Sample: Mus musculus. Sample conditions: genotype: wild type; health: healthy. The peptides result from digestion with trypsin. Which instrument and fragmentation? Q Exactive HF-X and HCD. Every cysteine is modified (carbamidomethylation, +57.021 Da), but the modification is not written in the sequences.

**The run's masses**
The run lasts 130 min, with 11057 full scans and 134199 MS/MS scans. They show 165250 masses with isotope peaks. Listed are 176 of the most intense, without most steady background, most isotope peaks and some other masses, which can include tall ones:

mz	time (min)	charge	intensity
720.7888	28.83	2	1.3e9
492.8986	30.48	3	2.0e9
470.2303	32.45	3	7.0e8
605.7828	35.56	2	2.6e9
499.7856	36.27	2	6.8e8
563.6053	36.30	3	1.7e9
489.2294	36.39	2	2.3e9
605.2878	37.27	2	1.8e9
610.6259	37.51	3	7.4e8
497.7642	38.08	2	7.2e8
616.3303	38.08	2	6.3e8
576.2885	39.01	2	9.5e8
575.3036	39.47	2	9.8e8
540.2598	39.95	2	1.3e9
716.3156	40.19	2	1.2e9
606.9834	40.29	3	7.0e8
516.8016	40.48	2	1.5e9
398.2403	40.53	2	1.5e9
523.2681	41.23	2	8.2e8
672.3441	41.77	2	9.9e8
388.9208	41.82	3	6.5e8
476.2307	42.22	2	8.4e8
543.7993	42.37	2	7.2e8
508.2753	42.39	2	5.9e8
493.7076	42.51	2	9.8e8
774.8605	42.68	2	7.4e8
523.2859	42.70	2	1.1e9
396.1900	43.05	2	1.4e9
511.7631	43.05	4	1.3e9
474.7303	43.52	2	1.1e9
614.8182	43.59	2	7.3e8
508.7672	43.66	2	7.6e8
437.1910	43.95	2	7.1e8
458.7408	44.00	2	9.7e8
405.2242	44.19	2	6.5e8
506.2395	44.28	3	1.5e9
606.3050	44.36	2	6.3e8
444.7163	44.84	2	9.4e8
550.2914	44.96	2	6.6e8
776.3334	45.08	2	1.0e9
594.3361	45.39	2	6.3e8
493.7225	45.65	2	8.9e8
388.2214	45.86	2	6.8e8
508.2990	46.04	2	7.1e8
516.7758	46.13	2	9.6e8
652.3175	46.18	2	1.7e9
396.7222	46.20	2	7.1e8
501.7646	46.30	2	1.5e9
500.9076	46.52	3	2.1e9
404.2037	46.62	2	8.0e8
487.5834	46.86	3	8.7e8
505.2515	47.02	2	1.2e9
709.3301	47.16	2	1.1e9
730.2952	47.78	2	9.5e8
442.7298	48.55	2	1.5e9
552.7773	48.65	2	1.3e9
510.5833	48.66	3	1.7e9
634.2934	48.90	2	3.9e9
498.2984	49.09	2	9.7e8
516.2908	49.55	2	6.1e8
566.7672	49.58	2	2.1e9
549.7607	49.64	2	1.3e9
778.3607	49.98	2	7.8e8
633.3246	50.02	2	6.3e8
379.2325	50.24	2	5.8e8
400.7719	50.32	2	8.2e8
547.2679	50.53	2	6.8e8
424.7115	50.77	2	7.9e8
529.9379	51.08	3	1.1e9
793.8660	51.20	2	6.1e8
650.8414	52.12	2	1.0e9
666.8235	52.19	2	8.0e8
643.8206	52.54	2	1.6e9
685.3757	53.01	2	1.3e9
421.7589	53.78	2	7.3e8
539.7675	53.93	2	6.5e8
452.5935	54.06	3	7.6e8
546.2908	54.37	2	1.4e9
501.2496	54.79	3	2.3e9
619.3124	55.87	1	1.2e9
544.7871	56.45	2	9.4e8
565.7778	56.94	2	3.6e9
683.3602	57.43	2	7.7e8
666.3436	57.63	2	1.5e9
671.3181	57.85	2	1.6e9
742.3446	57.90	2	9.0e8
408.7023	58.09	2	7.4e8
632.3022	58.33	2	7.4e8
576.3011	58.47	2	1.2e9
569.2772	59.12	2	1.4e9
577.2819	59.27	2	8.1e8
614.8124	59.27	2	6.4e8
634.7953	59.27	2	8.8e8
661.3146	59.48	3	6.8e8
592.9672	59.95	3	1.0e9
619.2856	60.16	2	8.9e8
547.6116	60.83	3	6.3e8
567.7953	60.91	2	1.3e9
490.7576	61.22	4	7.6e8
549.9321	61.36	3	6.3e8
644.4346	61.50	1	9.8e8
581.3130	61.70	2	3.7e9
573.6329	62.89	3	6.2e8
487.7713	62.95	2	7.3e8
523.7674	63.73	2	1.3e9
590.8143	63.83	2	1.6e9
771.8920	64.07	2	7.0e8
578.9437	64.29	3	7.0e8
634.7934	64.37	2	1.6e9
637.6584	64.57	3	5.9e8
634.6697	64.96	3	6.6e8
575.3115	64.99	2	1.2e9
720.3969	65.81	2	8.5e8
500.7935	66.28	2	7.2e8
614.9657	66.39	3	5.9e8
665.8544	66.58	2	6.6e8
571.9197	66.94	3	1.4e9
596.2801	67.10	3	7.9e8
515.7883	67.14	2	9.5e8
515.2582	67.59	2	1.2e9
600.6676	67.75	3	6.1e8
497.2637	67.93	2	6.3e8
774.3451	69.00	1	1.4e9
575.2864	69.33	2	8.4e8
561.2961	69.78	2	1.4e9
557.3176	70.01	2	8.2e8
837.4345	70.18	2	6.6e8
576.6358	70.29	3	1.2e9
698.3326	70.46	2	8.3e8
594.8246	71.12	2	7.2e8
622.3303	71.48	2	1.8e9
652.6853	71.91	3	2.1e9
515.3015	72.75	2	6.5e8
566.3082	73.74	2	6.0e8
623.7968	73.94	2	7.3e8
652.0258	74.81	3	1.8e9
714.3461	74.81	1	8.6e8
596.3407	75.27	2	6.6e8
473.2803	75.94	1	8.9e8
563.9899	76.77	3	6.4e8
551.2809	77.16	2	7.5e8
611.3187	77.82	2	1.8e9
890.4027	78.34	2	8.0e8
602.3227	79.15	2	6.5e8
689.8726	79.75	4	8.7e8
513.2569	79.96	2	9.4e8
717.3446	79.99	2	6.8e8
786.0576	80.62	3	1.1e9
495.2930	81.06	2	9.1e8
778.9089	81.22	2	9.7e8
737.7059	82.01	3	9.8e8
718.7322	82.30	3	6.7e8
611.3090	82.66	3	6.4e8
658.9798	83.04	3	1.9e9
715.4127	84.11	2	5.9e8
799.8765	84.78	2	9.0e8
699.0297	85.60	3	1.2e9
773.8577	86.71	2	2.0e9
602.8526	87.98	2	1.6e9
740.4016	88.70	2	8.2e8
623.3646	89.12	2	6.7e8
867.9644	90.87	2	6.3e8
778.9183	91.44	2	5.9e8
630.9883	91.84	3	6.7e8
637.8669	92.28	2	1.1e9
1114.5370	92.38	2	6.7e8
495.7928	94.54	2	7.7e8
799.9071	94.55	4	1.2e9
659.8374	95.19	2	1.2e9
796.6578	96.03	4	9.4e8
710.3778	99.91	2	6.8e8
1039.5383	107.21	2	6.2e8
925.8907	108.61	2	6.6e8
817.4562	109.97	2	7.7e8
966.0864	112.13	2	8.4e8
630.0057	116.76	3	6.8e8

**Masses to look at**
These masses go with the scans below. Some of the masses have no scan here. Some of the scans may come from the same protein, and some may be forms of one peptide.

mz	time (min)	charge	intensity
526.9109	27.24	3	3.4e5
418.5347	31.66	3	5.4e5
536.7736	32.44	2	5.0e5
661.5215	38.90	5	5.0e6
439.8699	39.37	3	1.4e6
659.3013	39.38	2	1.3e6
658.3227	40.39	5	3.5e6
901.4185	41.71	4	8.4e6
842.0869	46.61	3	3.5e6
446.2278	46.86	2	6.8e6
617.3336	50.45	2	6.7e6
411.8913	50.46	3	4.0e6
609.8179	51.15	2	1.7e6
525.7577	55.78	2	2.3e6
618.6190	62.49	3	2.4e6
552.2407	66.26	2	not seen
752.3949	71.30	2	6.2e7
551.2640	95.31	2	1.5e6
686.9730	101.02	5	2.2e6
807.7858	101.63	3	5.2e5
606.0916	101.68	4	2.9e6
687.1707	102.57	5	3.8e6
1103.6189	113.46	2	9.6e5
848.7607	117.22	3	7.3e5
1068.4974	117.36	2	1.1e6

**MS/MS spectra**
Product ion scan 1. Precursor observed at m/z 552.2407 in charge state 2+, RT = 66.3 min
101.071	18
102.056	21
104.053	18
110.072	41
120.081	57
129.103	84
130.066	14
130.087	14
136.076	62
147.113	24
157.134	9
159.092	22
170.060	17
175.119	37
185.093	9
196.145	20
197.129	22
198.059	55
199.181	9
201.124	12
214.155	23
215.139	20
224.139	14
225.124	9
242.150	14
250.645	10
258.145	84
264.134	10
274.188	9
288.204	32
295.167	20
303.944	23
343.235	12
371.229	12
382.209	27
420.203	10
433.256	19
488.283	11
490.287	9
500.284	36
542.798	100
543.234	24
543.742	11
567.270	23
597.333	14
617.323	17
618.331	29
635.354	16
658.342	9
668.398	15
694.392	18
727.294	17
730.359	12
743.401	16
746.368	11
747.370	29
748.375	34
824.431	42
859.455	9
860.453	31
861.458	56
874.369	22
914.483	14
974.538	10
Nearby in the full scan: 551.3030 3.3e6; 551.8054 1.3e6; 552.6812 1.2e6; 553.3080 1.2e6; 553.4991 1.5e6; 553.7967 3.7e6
Suggested sequence: QTFCFMNR
Chance of being right: 0.90
From: Actin filament-associated protein 1 (Afap1, Q80YS6)
Peak labels:
mz,ion
101.071,a1
104.053,M immonium
120.081,F immonium
175.119,y1
420.203,y3
543.234,parent-18^2
567.270,y4
727.294,y5
874.369,y6
Likely also present: QLLEEELAR (2+, m/z 550.80): b2 242.150, y4 488.283, y5 617.323, y6 746.368, y7 859.455

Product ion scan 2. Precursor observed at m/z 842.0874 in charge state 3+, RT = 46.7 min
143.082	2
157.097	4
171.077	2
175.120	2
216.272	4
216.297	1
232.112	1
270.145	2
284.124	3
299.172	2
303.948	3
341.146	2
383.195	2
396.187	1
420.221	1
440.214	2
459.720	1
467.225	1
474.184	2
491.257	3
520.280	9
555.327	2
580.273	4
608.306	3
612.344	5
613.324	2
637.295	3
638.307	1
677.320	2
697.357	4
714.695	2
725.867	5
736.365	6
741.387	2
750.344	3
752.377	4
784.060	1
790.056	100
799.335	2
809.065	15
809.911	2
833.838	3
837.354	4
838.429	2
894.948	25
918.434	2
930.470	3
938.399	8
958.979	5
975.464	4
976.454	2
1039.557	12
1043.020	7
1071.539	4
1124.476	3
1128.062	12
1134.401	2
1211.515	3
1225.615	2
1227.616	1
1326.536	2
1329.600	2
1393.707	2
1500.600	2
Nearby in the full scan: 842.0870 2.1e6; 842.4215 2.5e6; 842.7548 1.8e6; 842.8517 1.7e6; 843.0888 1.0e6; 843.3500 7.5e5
Suggested sequence: VGP[+15.9949]P[+15.9949]GPAGAP[+15.9949]GPAGPAGEP[+15.9949]GKEGPP[+15.9949]GLR
Chance of being right: 0.70
From: Collagen alpha-2(V) chain (Col5a2, Q3U962), if the peptide is right
Peak labels:
mz,ion
157.097,b2
175.120,y1
270.145,b3
284.124,internal-GP[+15.9949]P[+15.9949]
299.172,internal-P[+15.9949]GK
341.146,internal-GP[+15.9949]P[+15.9949]G
383.195,b4
396.187,internal-P[+15.9949]GPAG
440.214,b5
467.225,internal-P[+15.9949]GPAGA
520.280,y10^2
555.327,y5
608.306,b7
612.344,y6
697.357,y14^2
725.867,y15^2
736.365,b9
741.387,y7
752.377,y16-18^2
790.056,y26^3
809.065,y27^3
809.911,y17^2
838.429,y18^2
894.948,y19^2
930.470,y20^2
958.979,y21^2
976.454,b23-18^2
1039.557,y10
1043.020,y23^2
1071.539,y24^2
1128.062,y25^2
1225.615,y12
1393.707,y14

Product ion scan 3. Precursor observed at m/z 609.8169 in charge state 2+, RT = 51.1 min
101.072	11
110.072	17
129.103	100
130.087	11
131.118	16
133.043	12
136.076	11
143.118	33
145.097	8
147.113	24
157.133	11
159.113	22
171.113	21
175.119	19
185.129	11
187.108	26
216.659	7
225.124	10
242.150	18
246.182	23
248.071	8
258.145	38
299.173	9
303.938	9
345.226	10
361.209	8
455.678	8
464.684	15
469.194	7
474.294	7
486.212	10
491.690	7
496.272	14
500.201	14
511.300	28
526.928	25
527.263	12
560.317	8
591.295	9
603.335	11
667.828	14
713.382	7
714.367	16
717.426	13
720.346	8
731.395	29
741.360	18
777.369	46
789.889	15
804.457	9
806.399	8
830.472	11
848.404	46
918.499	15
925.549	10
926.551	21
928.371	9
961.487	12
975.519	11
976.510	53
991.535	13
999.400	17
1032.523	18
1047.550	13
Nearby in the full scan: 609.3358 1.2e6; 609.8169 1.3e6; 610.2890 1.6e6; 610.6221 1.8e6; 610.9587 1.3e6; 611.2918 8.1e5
Suggested sequence: SVALAGCGQLSR
Chance of being right: 0.99
From: F-box/LRR-repeat protein 15 (Fbxl15, Q91W61)
Peak labels:
mz,ion
101.072,Q immonium
133.043,C(cam) immonium
159.113,a2
175.119,y1
187.108,b2
242.150,internal-LAG
258.145,b3
299.173,internal-GQL
560.317,y5
720.346,y6
777.369,y7
848.404,y8
961.487,y9
1032.523,y10
Likely also present: CSVQHDSNAVQELDVK (3+, m/z 610.29): y1 147.113, y2 246.182, b2 248.071, y3 361.209, y4 474.294, y5 603.335, y6 731.395, b9 999.400

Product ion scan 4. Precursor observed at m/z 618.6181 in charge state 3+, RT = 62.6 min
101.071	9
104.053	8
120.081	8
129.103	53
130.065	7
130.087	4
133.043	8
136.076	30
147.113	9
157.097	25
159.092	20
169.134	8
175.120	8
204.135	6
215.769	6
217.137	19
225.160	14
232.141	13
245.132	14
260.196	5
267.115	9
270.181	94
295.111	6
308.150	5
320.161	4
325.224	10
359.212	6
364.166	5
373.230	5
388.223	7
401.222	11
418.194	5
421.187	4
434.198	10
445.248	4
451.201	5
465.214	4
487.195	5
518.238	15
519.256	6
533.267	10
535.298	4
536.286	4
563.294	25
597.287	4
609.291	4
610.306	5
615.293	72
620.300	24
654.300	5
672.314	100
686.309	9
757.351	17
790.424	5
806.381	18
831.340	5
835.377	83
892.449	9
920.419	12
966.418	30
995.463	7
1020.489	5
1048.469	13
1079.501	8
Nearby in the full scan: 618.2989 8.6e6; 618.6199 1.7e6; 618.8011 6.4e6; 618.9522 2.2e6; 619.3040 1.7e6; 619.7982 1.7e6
Suggested sequence: DGERVEAYQWSVSDGR
Chance of being right: 0.99
From: Phospholipase A-2-activating protein (Plaa, P27612)
Peak labels:
mz,ion
101.071,Q immonium
136.076,Y immonium
159.092,W immonium
175.120,y1
232.141,y2
434.198,y4
533.267,y5
620.300,y6
686.309,b6
757.351,b7
806.381,y7
920.419,b8
1048.469,b9
1079.501,y9-18
Likely also present: GVLMYGPPGCGK (2+, m/z 618.30): y1 147.113, b2 157.097, y2 204.135, b3 270.181, y3 364.166, b4 401.222, y4 421.187, y5 518.238, y6 615.293, y7 672.314, y8 835.377, y9 966.418

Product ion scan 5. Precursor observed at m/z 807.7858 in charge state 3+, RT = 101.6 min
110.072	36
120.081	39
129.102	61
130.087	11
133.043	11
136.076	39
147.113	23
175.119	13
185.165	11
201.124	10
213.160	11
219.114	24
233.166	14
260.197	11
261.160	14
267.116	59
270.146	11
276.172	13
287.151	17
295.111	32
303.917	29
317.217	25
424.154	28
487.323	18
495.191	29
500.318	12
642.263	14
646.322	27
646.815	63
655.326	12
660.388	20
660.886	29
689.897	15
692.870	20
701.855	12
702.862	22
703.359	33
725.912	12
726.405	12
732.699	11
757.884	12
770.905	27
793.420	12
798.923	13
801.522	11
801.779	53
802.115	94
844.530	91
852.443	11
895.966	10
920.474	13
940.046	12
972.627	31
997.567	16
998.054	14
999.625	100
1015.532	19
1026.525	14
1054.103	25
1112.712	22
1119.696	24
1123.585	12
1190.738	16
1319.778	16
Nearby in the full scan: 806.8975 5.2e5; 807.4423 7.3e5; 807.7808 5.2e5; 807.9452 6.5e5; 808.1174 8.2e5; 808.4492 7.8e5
Suggested sequence: QWLDLHLHHEIPTSLLILSR
Chance of being right: 0.90
From: Mitochondrial proton/calcium exchanger protein (Letm1, Q9Z2I0)
Peak labels:
mz,ion
110.072,H immonium
175.119,y1
287.151,a2
500.318,y9^2
646.322,b10-18^2
646.815,b10-17^2
655.326,b10^2
689.897,y12^2
702.862,b11-18^2
703.359,b11-17^2
801.522,y7
801.779,parent-18^3
802.115,parent-17^3
940.046,y16^2
997.567,y17^2
999.625,y9
1015.532,b17-17^2
1026.525,b8-17
1054.103,y18^2
1112.712,y10

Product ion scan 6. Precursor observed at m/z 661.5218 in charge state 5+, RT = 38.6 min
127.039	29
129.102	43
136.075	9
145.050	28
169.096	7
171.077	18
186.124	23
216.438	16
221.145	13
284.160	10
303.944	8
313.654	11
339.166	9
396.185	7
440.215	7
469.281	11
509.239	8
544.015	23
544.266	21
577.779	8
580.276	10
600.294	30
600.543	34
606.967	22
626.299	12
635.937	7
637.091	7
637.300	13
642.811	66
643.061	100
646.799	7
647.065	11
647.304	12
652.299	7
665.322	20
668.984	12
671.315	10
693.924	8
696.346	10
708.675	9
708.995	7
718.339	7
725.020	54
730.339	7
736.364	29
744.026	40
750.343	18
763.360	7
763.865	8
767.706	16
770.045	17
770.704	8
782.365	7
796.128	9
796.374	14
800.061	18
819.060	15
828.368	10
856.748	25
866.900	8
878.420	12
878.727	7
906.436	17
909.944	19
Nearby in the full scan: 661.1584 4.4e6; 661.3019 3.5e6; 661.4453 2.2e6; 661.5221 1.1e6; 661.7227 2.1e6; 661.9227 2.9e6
Suggested sequence: VGP[+15.9949]P[+15.9949]GPAGAP[+15.9949]GPAGPAGEP[+15.9949]GKEGPP[+15.9949]GLRGDP[+15.9949]GSHGR
Chance of being right: 0.35
From: Collagen alpha-2(V) chain (Col5a2, Q3U962), if the peptide is right
Peak labels:
mz,ion
129.102,a2
284.160,internal-P[+15.9949]GL
313.654,y6^2
339.166,internal-P[+15.9949]GPA
440.215,b5
509.239,internal-P[+15.9949]P[+15.9949]GPAG
606.967,y18^3
626.299,y6
647.304,b8-18
665.322,b8
668.984,y20^3
696.346,y14^2
718.339,b9-18
725.020,y22^3
736.364,b9
744.026,y23^3
767.706,y24^3
800.061,y25^3
819.060,y26^3
856.748,y27^3
906.436,b11
909.944,y18^2

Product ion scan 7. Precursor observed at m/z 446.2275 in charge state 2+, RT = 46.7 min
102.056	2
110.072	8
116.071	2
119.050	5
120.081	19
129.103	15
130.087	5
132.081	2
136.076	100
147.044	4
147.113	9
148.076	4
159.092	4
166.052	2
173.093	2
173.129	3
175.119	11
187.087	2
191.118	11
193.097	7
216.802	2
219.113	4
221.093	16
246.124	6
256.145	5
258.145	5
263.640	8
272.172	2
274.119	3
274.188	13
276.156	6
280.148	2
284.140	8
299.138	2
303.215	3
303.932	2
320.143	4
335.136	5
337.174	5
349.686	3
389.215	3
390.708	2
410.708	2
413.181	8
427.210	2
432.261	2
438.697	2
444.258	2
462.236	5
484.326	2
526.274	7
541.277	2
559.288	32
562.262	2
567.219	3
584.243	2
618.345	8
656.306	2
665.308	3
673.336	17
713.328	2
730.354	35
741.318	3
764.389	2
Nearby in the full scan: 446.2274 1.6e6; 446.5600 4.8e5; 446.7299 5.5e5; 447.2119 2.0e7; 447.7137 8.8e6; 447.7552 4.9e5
Suggested sequence: AFFHDVR
Chance of being right: 0.99
From: Antiviral innate immune response receptor RIG-I (Rigi, Q6Q899)
Peak labels:
mz,ion
110.072,H immonium
120.081,F immonium
175.119,y1
191.118,a2
219.113,b2
263.640,y4^2
274.188,y2
337.174,y5^2
389.215,y3
410.708,y6^2
526.274,y4
673.336,y5
Likely also present: YGNPWEK (2+, m/z 447.21): y1 147.113, b2 221.093, y2 276.156, b3 335.136, y3 462.236, y4 559.288, y6 730.354

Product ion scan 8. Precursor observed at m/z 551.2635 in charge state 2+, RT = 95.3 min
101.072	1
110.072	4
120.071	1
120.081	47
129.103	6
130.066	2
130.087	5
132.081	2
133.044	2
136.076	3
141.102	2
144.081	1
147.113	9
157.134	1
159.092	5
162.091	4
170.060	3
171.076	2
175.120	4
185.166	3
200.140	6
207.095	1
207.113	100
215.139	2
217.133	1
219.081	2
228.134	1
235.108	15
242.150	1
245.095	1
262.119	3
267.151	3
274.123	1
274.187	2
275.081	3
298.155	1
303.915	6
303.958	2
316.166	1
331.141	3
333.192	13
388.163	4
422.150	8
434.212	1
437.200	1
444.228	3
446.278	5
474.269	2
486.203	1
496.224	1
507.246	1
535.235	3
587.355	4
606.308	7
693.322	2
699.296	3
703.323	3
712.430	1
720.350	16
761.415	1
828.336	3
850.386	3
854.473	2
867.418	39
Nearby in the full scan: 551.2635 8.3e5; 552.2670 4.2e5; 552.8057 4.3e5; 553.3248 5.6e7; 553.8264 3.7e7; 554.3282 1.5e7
Suggested sequence: SFFNCLWK
Chance of being right: 0.99
From: Protein phosphatase 1F (Ppm1f, Q8CGA0)
Peak labels:
mz,ion
120.081,F immonium
129.103,y1-18
130.087,y1-17
133.044,C(cam) immonium
147.113,y1
159.092,W immonium
207.113,a2
235.108,b2
262.119,internal-FN
274.123,internal-CL
275.081,internal-NC
316.166,y2-17
333.192,y2
388.163,internal-NCL
422.150,internal-FNC
434.212,y6^2
446.278,y3
496.224,b4
535.235,internal-FNCL
606.308,y4
703.323,y5-17
720.350,y5
850.386,y6-17
867.418,y6

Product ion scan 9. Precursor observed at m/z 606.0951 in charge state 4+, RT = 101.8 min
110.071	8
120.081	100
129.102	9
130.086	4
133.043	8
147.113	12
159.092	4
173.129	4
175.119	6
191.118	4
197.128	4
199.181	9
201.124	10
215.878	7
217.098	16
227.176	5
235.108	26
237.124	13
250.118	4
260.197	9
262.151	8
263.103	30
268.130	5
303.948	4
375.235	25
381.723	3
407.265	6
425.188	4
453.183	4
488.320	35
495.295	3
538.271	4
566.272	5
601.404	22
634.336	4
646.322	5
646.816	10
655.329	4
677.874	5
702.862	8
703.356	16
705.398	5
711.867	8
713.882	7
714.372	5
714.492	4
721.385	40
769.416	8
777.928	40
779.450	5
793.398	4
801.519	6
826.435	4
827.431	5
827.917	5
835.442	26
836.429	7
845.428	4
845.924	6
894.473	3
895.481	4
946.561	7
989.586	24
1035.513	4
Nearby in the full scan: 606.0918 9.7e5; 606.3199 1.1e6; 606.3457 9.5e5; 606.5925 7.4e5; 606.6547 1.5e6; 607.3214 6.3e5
Same neutral mass as scan 5, at another charge and at about the same time. Recurring here: that scan's b10^2, y1 and y7.
Suggested sequence: QWLDLHLHHEIPTSLLILSR
Chance of being right: 0.90
From: Mitochondrial proton/calcium exchanger protein (Letm1, Q9Z2I0)
Peak labels:
mz,ion
110.071,H immonium
159.092,W immonium
175.119,y1
262.151,y2
375.235,y3
488.320,y4
601.404,y5
646.322,b10-18^2
646.816,b10-17^2
655.329,b10^2
702.862,b11-18^2
703.356,b11-17^2
711.867,b11^2
714.492,y6
793.398,b6
801.519,y7
845.428,b14-18^2
845.924,b14-17^2

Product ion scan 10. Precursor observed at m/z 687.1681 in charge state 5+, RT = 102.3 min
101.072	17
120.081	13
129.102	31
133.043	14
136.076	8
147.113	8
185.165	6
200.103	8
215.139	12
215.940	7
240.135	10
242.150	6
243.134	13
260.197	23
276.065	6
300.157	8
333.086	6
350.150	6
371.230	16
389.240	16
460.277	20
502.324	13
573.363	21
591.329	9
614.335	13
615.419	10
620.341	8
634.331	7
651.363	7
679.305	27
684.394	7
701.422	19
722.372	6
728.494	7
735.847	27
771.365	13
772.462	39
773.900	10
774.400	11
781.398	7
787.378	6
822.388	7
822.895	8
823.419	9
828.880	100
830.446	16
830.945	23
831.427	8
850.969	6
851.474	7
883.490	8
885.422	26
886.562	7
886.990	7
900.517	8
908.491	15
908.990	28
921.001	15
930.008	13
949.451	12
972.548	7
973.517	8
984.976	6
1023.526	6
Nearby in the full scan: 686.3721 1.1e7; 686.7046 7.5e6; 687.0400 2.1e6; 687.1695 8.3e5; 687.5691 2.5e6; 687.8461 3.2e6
Suggested sequence: IVVHMAHALKPGEFGLASICN[+0.9840]GGGGASALLIEKL
Chance of being right: 0.75
From: Acetyl-CoA acetyltransferase, mitochondrial (Acat1, Q8QZT1), if the peptide is right
Peak labels:
mz,ion
120.081,F immonium
133.043,C(cam) immonium
185.165,a2
242.150,internal-GLA
260.197,y2
333.086,internal-CN[+0.9840]G
371.230,y3-18
389.240,y3
502.324,y4
591.329,b17^3
620.341,b18^3
651.363,b6
728.494,y6
850.969,b16^2
851.474,b16^2+i
886.562,y8
921.001,b18-18^2
930.008,b18^2
972.548,b9

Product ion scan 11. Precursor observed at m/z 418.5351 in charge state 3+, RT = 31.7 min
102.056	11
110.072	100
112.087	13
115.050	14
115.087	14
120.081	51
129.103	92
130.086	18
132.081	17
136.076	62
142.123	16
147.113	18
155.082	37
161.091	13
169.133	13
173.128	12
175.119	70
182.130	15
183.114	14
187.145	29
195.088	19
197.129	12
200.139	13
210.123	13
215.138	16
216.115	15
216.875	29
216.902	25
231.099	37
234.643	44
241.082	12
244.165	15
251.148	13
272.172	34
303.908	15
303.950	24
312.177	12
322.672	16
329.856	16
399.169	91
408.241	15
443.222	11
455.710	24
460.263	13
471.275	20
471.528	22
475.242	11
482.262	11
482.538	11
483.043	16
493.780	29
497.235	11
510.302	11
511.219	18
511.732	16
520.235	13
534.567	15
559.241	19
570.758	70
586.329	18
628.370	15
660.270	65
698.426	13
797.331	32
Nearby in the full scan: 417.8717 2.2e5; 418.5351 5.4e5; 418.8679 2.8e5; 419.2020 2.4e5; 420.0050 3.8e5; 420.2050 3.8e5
Suggested sequence: LTELHGCMHR
Chance of being right: 0.99
From: NAD-dependent protein lipoamidase sirtuin-4, mitochondrial (Sirt4, Q8R216)
Peak labels:
mz,ion
102.056,E immonium
110.072,H immonium
112.087,R-17 immonium
175.119,y1
187.145,a2
197.129,b2-18
215.138,b2
312.177,y2
399.169,y6^2
443.222,y3
455.710,y7^2
511.219,y8-18^2
520.235,y8^2
570.758,y9^2
660.270,y5
797.331,y6

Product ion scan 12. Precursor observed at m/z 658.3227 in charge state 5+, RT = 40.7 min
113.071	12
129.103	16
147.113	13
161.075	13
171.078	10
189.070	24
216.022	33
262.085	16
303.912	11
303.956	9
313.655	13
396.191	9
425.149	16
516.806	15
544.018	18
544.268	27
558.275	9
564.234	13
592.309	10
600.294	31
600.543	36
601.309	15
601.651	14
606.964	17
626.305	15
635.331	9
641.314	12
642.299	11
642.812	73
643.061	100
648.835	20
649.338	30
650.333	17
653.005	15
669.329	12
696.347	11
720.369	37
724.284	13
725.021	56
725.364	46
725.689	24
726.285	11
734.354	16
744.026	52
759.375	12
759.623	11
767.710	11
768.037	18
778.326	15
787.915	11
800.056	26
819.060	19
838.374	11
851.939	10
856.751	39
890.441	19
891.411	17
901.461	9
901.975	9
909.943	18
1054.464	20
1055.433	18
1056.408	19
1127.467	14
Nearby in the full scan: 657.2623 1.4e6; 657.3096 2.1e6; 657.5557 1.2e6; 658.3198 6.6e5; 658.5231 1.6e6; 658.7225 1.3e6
Suggested sequence: VGPP[+15.9949]GPAGAP[+15.9949]GPAGPAGEP[+15.9949]GKEGPP[+15.9949]GLRGDP[+15.9949]GSHGR
Chance of being right: 0.35
From: Collagen alpha-2(V) chain (Col5a2, Q3U962), if the peptide is right
Peak labels:
mz,ion
129.103,a2
313.655,y6^2
396.191,internal-P[+15.9949]GPAG
592.309,b7
606.964,y18^3
626.305,y6
649.338,b8
696.347,y14^2
720.369,b9
725.021,y22^3
744.026,y23^3
767.710,y24^3
768.037,y24^3+i
800.056,y25^3
819.060,y26^3
856.751,y27^3
890.441,b11
909.943,y18^2

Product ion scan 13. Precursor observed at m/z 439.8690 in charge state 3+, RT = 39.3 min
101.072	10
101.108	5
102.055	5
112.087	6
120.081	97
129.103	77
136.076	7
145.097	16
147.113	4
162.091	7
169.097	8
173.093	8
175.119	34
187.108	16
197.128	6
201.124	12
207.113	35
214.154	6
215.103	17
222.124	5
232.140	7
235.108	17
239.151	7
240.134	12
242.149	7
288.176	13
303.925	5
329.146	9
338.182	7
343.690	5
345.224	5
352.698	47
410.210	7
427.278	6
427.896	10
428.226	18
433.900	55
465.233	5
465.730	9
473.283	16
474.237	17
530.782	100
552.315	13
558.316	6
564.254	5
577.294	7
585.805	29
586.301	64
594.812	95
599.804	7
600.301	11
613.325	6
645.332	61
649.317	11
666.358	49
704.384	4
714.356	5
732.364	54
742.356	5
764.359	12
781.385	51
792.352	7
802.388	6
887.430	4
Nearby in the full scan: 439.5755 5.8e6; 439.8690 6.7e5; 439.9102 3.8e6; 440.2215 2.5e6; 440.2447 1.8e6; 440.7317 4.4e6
Suggested sequence: TAEEAMQHICK
Chance of being right: 0.90
From: Antiviral innate immune response receptor RIG-I (Rigi, Q6Q899)
Peak labels:
mz,ion
101.072,Q immonium
101.108,K immonium
102.055,E immonium
129.103,y1-18
145.097,a2
147.113,y1
173.093,b2
564.254,y9-18^2
887.430,y7

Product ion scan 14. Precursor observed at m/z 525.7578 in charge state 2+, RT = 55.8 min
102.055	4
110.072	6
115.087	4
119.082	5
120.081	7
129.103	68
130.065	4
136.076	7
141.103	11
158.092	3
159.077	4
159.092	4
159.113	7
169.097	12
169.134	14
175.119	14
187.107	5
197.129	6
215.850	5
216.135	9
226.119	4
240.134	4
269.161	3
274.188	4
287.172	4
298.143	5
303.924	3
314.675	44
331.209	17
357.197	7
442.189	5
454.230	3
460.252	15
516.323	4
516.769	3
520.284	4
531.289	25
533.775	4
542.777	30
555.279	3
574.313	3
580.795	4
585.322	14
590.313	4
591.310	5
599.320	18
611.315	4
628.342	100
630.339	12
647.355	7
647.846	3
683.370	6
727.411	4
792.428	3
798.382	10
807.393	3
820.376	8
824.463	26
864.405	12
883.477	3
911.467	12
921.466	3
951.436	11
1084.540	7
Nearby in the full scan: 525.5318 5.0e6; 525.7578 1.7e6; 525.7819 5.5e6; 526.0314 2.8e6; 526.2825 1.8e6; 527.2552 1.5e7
Suggested sequence: VSGCMLEVR
Chance of being right: 0.99
From: EKC/KEOPS complex subunit Lage3 (Lage3, Q9CR70)
Peak labels:
mz,ion
102.055,E immonium
158.092,y1-17
159.113,a2
169.097,b2-18
175.119,y1
187.107,b2
216.135,a3
226.119,b3-18
274.188,y2
516.323,y4
630.339,y5-17
647.355,y5
807.393,y6
864.405,y7
951.436,y8

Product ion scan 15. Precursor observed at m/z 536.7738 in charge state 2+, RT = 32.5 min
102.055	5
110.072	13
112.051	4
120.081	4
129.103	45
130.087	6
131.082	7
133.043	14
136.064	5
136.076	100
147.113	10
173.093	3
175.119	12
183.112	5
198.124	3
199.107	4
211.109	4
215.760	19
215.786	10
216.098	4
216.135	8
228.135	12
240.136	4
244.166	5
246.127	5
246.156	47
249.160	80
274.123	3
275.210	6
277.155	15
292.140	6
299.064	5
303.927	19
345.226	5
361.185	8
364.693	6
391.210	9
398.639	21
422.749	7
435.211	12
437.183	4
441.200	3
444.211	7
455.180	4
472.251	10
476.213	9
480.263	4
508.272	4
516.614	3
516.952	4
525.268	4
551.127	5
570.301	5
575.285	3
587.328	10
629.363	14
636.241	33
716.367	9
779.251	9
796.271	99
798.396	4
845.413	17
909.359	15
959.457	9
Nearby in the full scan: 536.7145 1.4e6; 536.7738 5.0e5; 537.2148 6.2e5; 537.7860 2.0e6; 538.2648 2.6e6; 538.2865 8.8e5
Suggested sequence: LNEENQGLR
Chance of being right: 0.90
From: Rab GTPase-binding effector protein 2 (Rabep2, Q91WG2)
Peak labels:
mz,ion
102.055,E immonium
175.119,y1
211.109,b2-17
228.135,b2
345.226,y3
570.301,y5-17
587.328,y5
716.367,y6
845.413,y7
959.457,y8
Likely also present: YLCCDDAR (2+, m/z 536.71): y2 246.156, b2 277.155, y3 361.185, b3 437.183, y4 476.213, y5 636.241, y6 796.271, y7 909.359

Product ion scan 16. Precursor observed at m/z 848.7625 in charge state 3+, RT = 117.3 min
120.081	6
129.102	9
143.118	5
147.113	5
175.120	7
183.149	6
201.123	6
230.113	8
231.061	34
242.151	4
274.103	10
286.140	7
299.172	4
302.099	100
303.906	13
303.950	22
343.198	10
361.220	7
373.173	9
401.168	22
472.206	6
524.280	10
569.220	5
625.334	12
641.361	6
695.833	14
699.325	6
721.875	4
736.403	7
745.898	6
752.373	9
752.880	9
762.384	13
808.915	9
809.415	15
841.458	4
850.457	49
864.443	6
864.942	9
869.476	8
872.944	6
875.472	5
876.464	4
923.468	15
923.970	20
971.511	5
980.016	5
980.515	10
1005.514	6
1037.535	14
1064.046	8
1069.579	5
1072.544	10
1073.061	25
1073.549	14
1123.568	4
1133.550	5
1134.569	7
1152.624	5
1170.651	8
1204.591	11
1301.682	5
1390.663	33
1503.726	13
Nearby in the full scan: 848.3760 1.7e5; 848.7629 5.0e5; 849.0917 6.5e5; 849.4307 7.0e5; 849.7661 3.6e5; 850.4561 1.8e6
Suggested sequence: DDAVANLTQLIGEAEELHTYSVR
Chance of being right: 0.99
From: AP-1 complex subunit gamma-like 2 (Ap1g2, O88512)
Peak labels:
mz,ion
175.120,y1
230.113,internal-TQ
231.061,b2
242.151,internal-QL
274.103,a3
286.140,internal-DAV
299.172,internal-ANL
302.099,b3
343.198,internal-LTQ
361.220,y3
373.173,a4
401.168,b4
472.206,b5
524.280,y4
569.220,b6-17
625.334,y5
695.833,y12^2
699.325,b7
752.373,y13^2
752.880,y13^2+i
762.384,y6
808.915,y14^2
809.415,y14^2+i
864.443,y15-17^2
864.942,y15-17^2+i
872.944,y15^2
875.472,y7
923.468,y16^2
923.970,y16^2+i
971.511,y17-17^2
980.016,y17^2
980.515,y17^2+i
1064.046,y19-17^2
1072.544,y19^2
1133.550,y9
1204.591,y10
1390.663,y12
1503.726,y13

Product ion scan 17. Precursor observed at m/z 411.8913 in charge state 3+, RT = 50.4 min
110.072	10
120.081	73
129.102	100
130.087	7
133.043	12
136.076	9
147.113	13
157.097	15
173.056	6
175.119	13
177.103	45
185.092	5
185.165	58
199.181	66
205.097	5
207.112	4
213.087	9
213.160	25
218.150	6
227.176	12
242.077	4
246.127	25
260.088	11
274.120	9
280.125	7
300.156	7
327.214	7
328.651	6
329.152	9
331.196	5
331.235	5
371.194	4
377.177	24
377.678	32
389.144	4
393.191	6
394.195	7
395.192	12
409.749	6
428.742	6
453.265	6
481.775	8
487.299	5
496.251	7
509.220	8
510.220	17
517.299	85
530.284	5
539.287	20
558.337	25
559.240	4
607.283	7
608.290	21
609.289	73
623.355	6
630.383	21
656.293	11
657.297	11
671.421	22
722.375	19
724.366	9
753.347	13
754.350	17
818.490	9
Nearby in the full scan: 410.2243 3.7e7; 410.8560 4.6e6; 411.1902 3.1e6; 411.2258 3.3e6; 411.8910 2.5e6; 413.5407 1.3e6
Suggested sequence: GVDGSFLARPSK
Chance of being right: 0.99
From: Tyrosine-protein phosphatase non-receptor type 11 (Ptpn11, P35235)
Peak labels:
mz,ion
120.081,F immonium
129.102,a2
130.087,y1-17
147.113,y1
157.097,b2
242.077,internal-DGS-18
260.088,internal-DGS
331.196,y3
409.749,y7^2
453.265,y8^2
481.775,y9^2
487.299,y4
530.284,y10-18^2
539.287,y10^2
558.337,y5
671.421,y6
818.490,y7

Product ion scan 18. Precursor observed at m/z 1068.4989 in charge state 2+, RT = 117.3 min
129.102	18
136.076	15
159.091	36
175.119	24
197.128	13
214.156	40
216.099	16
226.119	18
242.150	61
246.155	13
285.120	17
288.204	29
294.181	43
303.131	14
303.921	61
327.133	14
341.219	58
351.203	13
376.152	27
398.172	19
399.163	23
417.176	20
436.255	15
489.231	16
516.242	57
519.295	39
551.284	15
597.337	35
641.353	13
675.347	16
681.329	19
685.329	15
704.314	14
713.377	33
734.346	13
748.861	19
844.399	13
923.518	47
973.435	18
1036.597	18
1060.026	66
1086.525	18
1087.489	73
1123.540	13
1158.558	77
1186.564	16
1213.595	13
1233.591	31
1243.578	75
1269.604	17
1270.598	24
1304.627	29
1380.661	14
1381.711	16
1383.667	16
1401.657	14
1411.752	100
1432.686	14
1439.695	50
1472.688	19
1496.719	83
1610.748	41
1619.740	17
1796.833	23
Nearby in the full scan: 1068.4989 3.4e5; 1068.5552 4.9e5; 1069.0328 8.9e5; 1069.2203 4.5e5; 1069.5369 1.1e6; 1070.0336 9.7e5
Suggested sequence: AMMQELQAFLESCPPDLR
Chance of being right: 0.90
From: AP-1 complex subunit gamma-like 2 (Ap1g2, O88512)
Peak labels:
mz,ion
175.119,y1
288.204,y2
597.337,y5
704.314,b6
844.399,y7
973.435,y8
1086.525,y9
1233.591,y10
1304.627,y11
1432.686,y12

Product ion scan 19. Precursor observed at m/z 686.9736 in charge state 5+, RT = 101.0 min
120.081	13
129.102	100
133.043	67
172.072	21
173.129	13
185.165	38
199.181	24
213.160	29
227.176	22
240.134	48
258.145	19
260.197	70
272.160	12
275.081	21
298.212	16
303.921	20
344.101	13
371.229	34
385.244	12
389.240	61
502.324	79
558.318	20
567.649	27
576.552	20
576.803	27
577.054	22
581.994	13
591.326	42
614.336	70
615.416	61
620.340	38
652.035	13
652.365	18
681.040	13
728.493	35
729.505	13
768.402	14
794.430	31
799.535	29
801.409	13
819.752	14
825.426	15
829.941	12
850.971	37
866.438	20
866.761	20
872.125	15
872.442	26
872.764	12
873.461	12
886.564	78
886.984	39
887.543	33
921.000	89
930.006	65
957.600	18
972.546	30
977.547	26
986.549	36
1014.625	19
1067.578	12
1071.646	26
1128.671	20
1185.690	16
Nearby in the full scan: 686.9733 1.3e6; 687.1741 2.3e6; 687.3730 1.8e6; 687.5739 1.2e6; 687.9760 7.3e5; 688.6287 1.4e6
Suggested sequence: IVVHMAHALKPGEFGLASICNGGGGASALLIEKL
Chance of being right: 0.99
From: Acetyl-CoA acetyltransferase, mitochondrial (Acat1, Q8QZT1)
Peak labels:
mz,ion
120.081,F immonium
133.043,C(cam) immonium
172.072,internal-NG
185.165,a2
199.181,internal-LL-28
213.160,b2
227.176,internal-LL
240.134,internal-EK-18
258.145,internal-EK
260.197,y2
272.160,internal-LAS
275.081,internal-CN
298.212,internal-ALL
371.229,y3-18
385.244,internal-LASI
389.240,y3
502.324,y4
567.649,b16^3
591.326,b17^3
615.416,y5
620.340,b18^3
728.493,y6
768.402,b22^3
794.430,b15^2
799.535,y7
825.426,b25^3
850.971,b16^2
886.564,y8
921.000,b18-18^2
930.006,b18^2
957.600,y9
972.546,b9
977.547,b19-18^2
986.549,b19^2
1014.625,y10
1071.646,y11
1128.671,y12
1185.690,y13

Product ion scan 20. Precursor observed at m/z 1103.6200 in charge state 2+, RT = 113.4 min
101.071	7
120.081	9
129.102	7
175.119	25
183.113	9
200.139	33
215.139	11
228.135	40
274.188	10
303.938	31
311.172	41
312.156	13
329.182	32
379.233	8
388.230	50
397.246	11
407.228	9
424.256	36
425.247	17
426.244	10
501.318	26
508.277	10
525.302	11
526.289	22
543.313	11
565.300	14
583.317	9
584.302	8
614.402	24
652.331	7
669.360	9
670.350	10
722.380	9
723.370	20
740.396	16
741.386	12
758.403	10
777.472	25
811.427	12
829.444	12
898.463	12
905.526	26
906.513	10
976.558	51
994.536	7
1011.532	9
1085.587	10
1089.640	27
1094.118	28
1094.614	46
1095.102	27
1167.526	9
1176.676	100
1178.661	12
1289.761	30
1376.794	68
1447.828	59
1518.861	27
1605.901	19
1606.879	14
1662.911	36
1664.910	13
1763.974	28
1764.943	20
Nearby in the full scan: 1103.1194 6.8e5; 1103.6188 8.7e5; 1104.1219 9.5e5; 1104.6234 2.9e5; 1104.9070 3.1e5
Suggested sequence: unidentified

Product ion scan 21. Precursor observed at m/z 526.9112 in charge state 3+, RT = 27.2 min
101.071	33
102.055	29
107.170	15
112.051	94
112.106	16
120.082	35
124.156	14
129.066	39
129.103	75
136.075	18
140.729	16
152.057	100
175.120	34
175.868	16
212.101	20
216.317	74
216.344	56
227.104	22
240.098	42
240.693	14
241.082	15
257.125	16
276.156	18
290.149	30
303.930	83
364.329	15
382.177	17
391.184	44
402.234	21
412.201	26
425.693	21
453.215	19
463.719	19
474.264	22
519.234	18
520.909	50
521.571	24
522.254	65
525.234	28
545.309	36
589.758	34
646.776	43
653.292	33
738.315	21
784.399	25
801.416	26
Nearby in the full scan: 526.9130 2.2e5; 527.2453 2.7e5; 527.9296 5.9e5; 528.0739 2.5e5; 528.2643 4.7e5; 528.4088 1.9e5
Suggested sequence: QQQQQDFEEKDR
Chance of being right: 0.90
From: Rab GTPase-binding effector protein 2 (Rabep2, Q91WG2)
Peak labels:
mz,ion
101.071,a1
102.055,E immonium
120.082,F immonium
175.120,y1
240.098,b2-17
257.125,b2
290.149,y2
412.201,y6^2
520.909,parent-18^3
525.234,y8-17^2
653.292,y10-17^2
738.315,b6-18

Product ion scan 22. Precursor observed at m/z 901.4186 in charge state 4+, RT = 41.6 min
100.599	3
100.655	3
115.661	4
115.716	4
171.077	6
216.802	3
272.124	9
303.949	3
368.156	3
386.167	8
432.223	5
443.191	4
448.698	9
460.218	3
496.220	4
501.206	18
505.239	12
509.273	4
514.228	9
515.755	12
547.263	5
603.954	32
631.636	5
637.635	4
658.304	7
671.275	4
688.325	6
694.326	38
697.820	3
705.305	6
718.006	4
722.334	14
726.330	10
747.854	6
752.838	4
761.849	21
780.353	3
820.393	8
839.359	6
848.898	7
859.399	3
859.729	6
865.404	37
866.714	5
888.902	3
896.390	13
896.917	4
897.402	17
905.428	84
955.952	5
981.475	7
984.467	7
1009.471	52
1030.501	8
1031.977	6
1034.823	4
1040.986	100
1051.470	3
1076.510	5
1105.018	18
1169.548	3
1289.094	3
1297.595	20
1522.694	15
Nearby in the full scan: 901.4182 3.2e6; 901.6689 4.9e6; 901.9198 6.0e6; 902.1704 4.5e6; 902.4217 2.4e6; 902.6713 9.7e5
Suggested sequence: GDRGDP[+15.9949]GPAGLP[+15.9949]GSQGAP[+15.9949]GTP[+15.9949]GPVGAP[+15.9949]GDAGQRGEP[+15.9949]GSR
Chance of being right: 0.40
From: Collagen alpha-2(V) chain (Col5a2, Q3U962), if the peptide is right
Peak labels:
mz,ion
171.077,internal-P[+15.9949]G
272.124,internal-P[+15.9949]GT
386.167,internal-P[+15.9949]GSQ
432.223,y4
443.191,internal-P[+15.9949]GSQG
448.698,b10^2
501.206,b5
505.239,b11^2
509.273,internal-P[+15.9949]GPAGL
514.228,internal-P[+15.9949]GSQGA
515.755,y10^2
547.263,y17^3
603.954,y19^3
637.635,y20^3
658.304,y13^2
671.275,b7
694.326,y22^3
697.820,b15^2
718.006,y23^3
722.334,y15^2
726.330,b16^2
752.838,b17-18^2
761.849,b17^2
820.393,y17^2
839.359,b9
848.898,y18^2
865.404,y28^3
888.902,b20-17^2
896.390,b10
896.917,parent-18^4
897.402,b20^2
905.428,y19^2
955.952,y20^2
981.475,a11
984.467,y21^2
1009.471,b11
1030.501,y10
1031.977,y22-18^2
1034.823,y34^3
1040.986,y22^2
1076.510,y23^2
1105.018,y24^2
1289.094,y28-17^2
1297.595,y28^2
1522.694,b17

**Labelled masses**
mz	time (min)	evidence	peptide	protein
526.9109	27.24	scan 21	QQQQQDFEEKDR	Rabep2
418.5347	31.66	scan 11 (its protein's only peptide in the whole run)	LTELHGCMHR	Sirt4 (rests on one peptide)
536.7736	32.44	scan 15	LNEENQGLR	Rabep2
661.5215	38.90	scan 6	VGP[+15.9949]P[+15.9949]GPAGAP[+15.9949]GPAGPAGEP[+15.9949]GKEGPP[+15.9949]GLRGDP[+15.9949]GSHGR (only a guess)	Col5a2, if the peptide is right
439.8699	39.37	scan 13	TAEEAMQHICK	Rigi
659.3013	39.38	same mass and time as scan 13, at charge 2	TAEEAMQHICK	Rigi
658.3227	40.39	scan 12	VGPP[+15.9949]GPAGAP[+15.9949]GPAGPAGEP[+15.9949]GKEGPP[+15.9949]GLRGDP[+15.9949]GSHGR (only a guess)	Col5a2, if the peptide is right
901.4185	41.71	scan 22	GDRGDP[+15.9949]GPAGLP[+15.9949]GSQGAP[+15.9949]GTP[+15.9949]GPVGAP[+15.9949]GDAGQRGEP[+15.9949]GSR (only a guess)	Col5a2, if the peptide is right
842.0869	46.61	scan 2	VGP[+15.9949]P[+15.9949]GPAGAP[+15.9949]GPAGPAGEP[+15.9949]GKEGPP[+15.9949]GLR (uncertain)	Col5a2, if the peptide is right
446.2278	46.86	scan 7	AFFHDVR	Rigi
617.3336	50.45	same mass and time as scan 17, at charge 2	GVDGSFLARPSK	Ptpn11
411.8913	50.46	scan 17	GVDGSFLARPSK	Ptpn11
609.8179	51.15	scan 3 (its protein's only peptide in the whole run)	SVALAGCGQLSR	Fbxl15 (rests on one peptide)
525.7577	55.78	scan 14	VSGCMLEVR	Lage3
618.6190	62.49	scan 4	DGERVEAYQWSVSDGR	Plaa
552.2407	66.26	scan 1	QTFCFMNR	Afap1
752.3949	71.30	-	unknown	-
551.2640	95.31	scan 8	SFFNCLWK	Ppm1f
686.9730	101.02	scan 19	IVVHMAHALKPGEFGLASICNGGGGASALLIEKL	Acat1
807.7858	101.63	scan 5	QWLDLHLHHEIPTSLLILSR	Letm1
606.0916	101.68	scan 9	QWLDLHLHHEIPTSLLILSR	Letm1
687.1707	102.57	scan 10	IVVHMAHALKPGEFGLASICN[+0.9840]GGGGASALLIEKL (uncertain)	Acat1, if the peptide is right
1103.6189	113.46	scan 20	unknown	-
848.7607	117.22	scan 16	DDAVANLTQLIGEAEELHTYSVR	Ap1g2
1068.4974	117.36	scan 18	AMMQELQAFLESCPPDLR	Ap1g2

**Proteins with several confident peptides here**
- Scans 7 and 13: 2 peptides of Antiviral innate immune response receptor RIG-I (Rigi, Q6Q899). These scans cover residues 420-430 and 570-576 of its 926 residues.
- Scans 15 and 21: 2 peptides of Rab GTPase-binding effector protein 2 (Rabep2, Q91WG2). These scans cover residues 96-107 and 365-373 of its 554 residues.
- Scans 16 and 18: 2 peptides of AP-1 complex subunit gamma-like 2 (Ap1g2, O88512). These scans cover residues 381-398 and 436-458 of its 791 residues.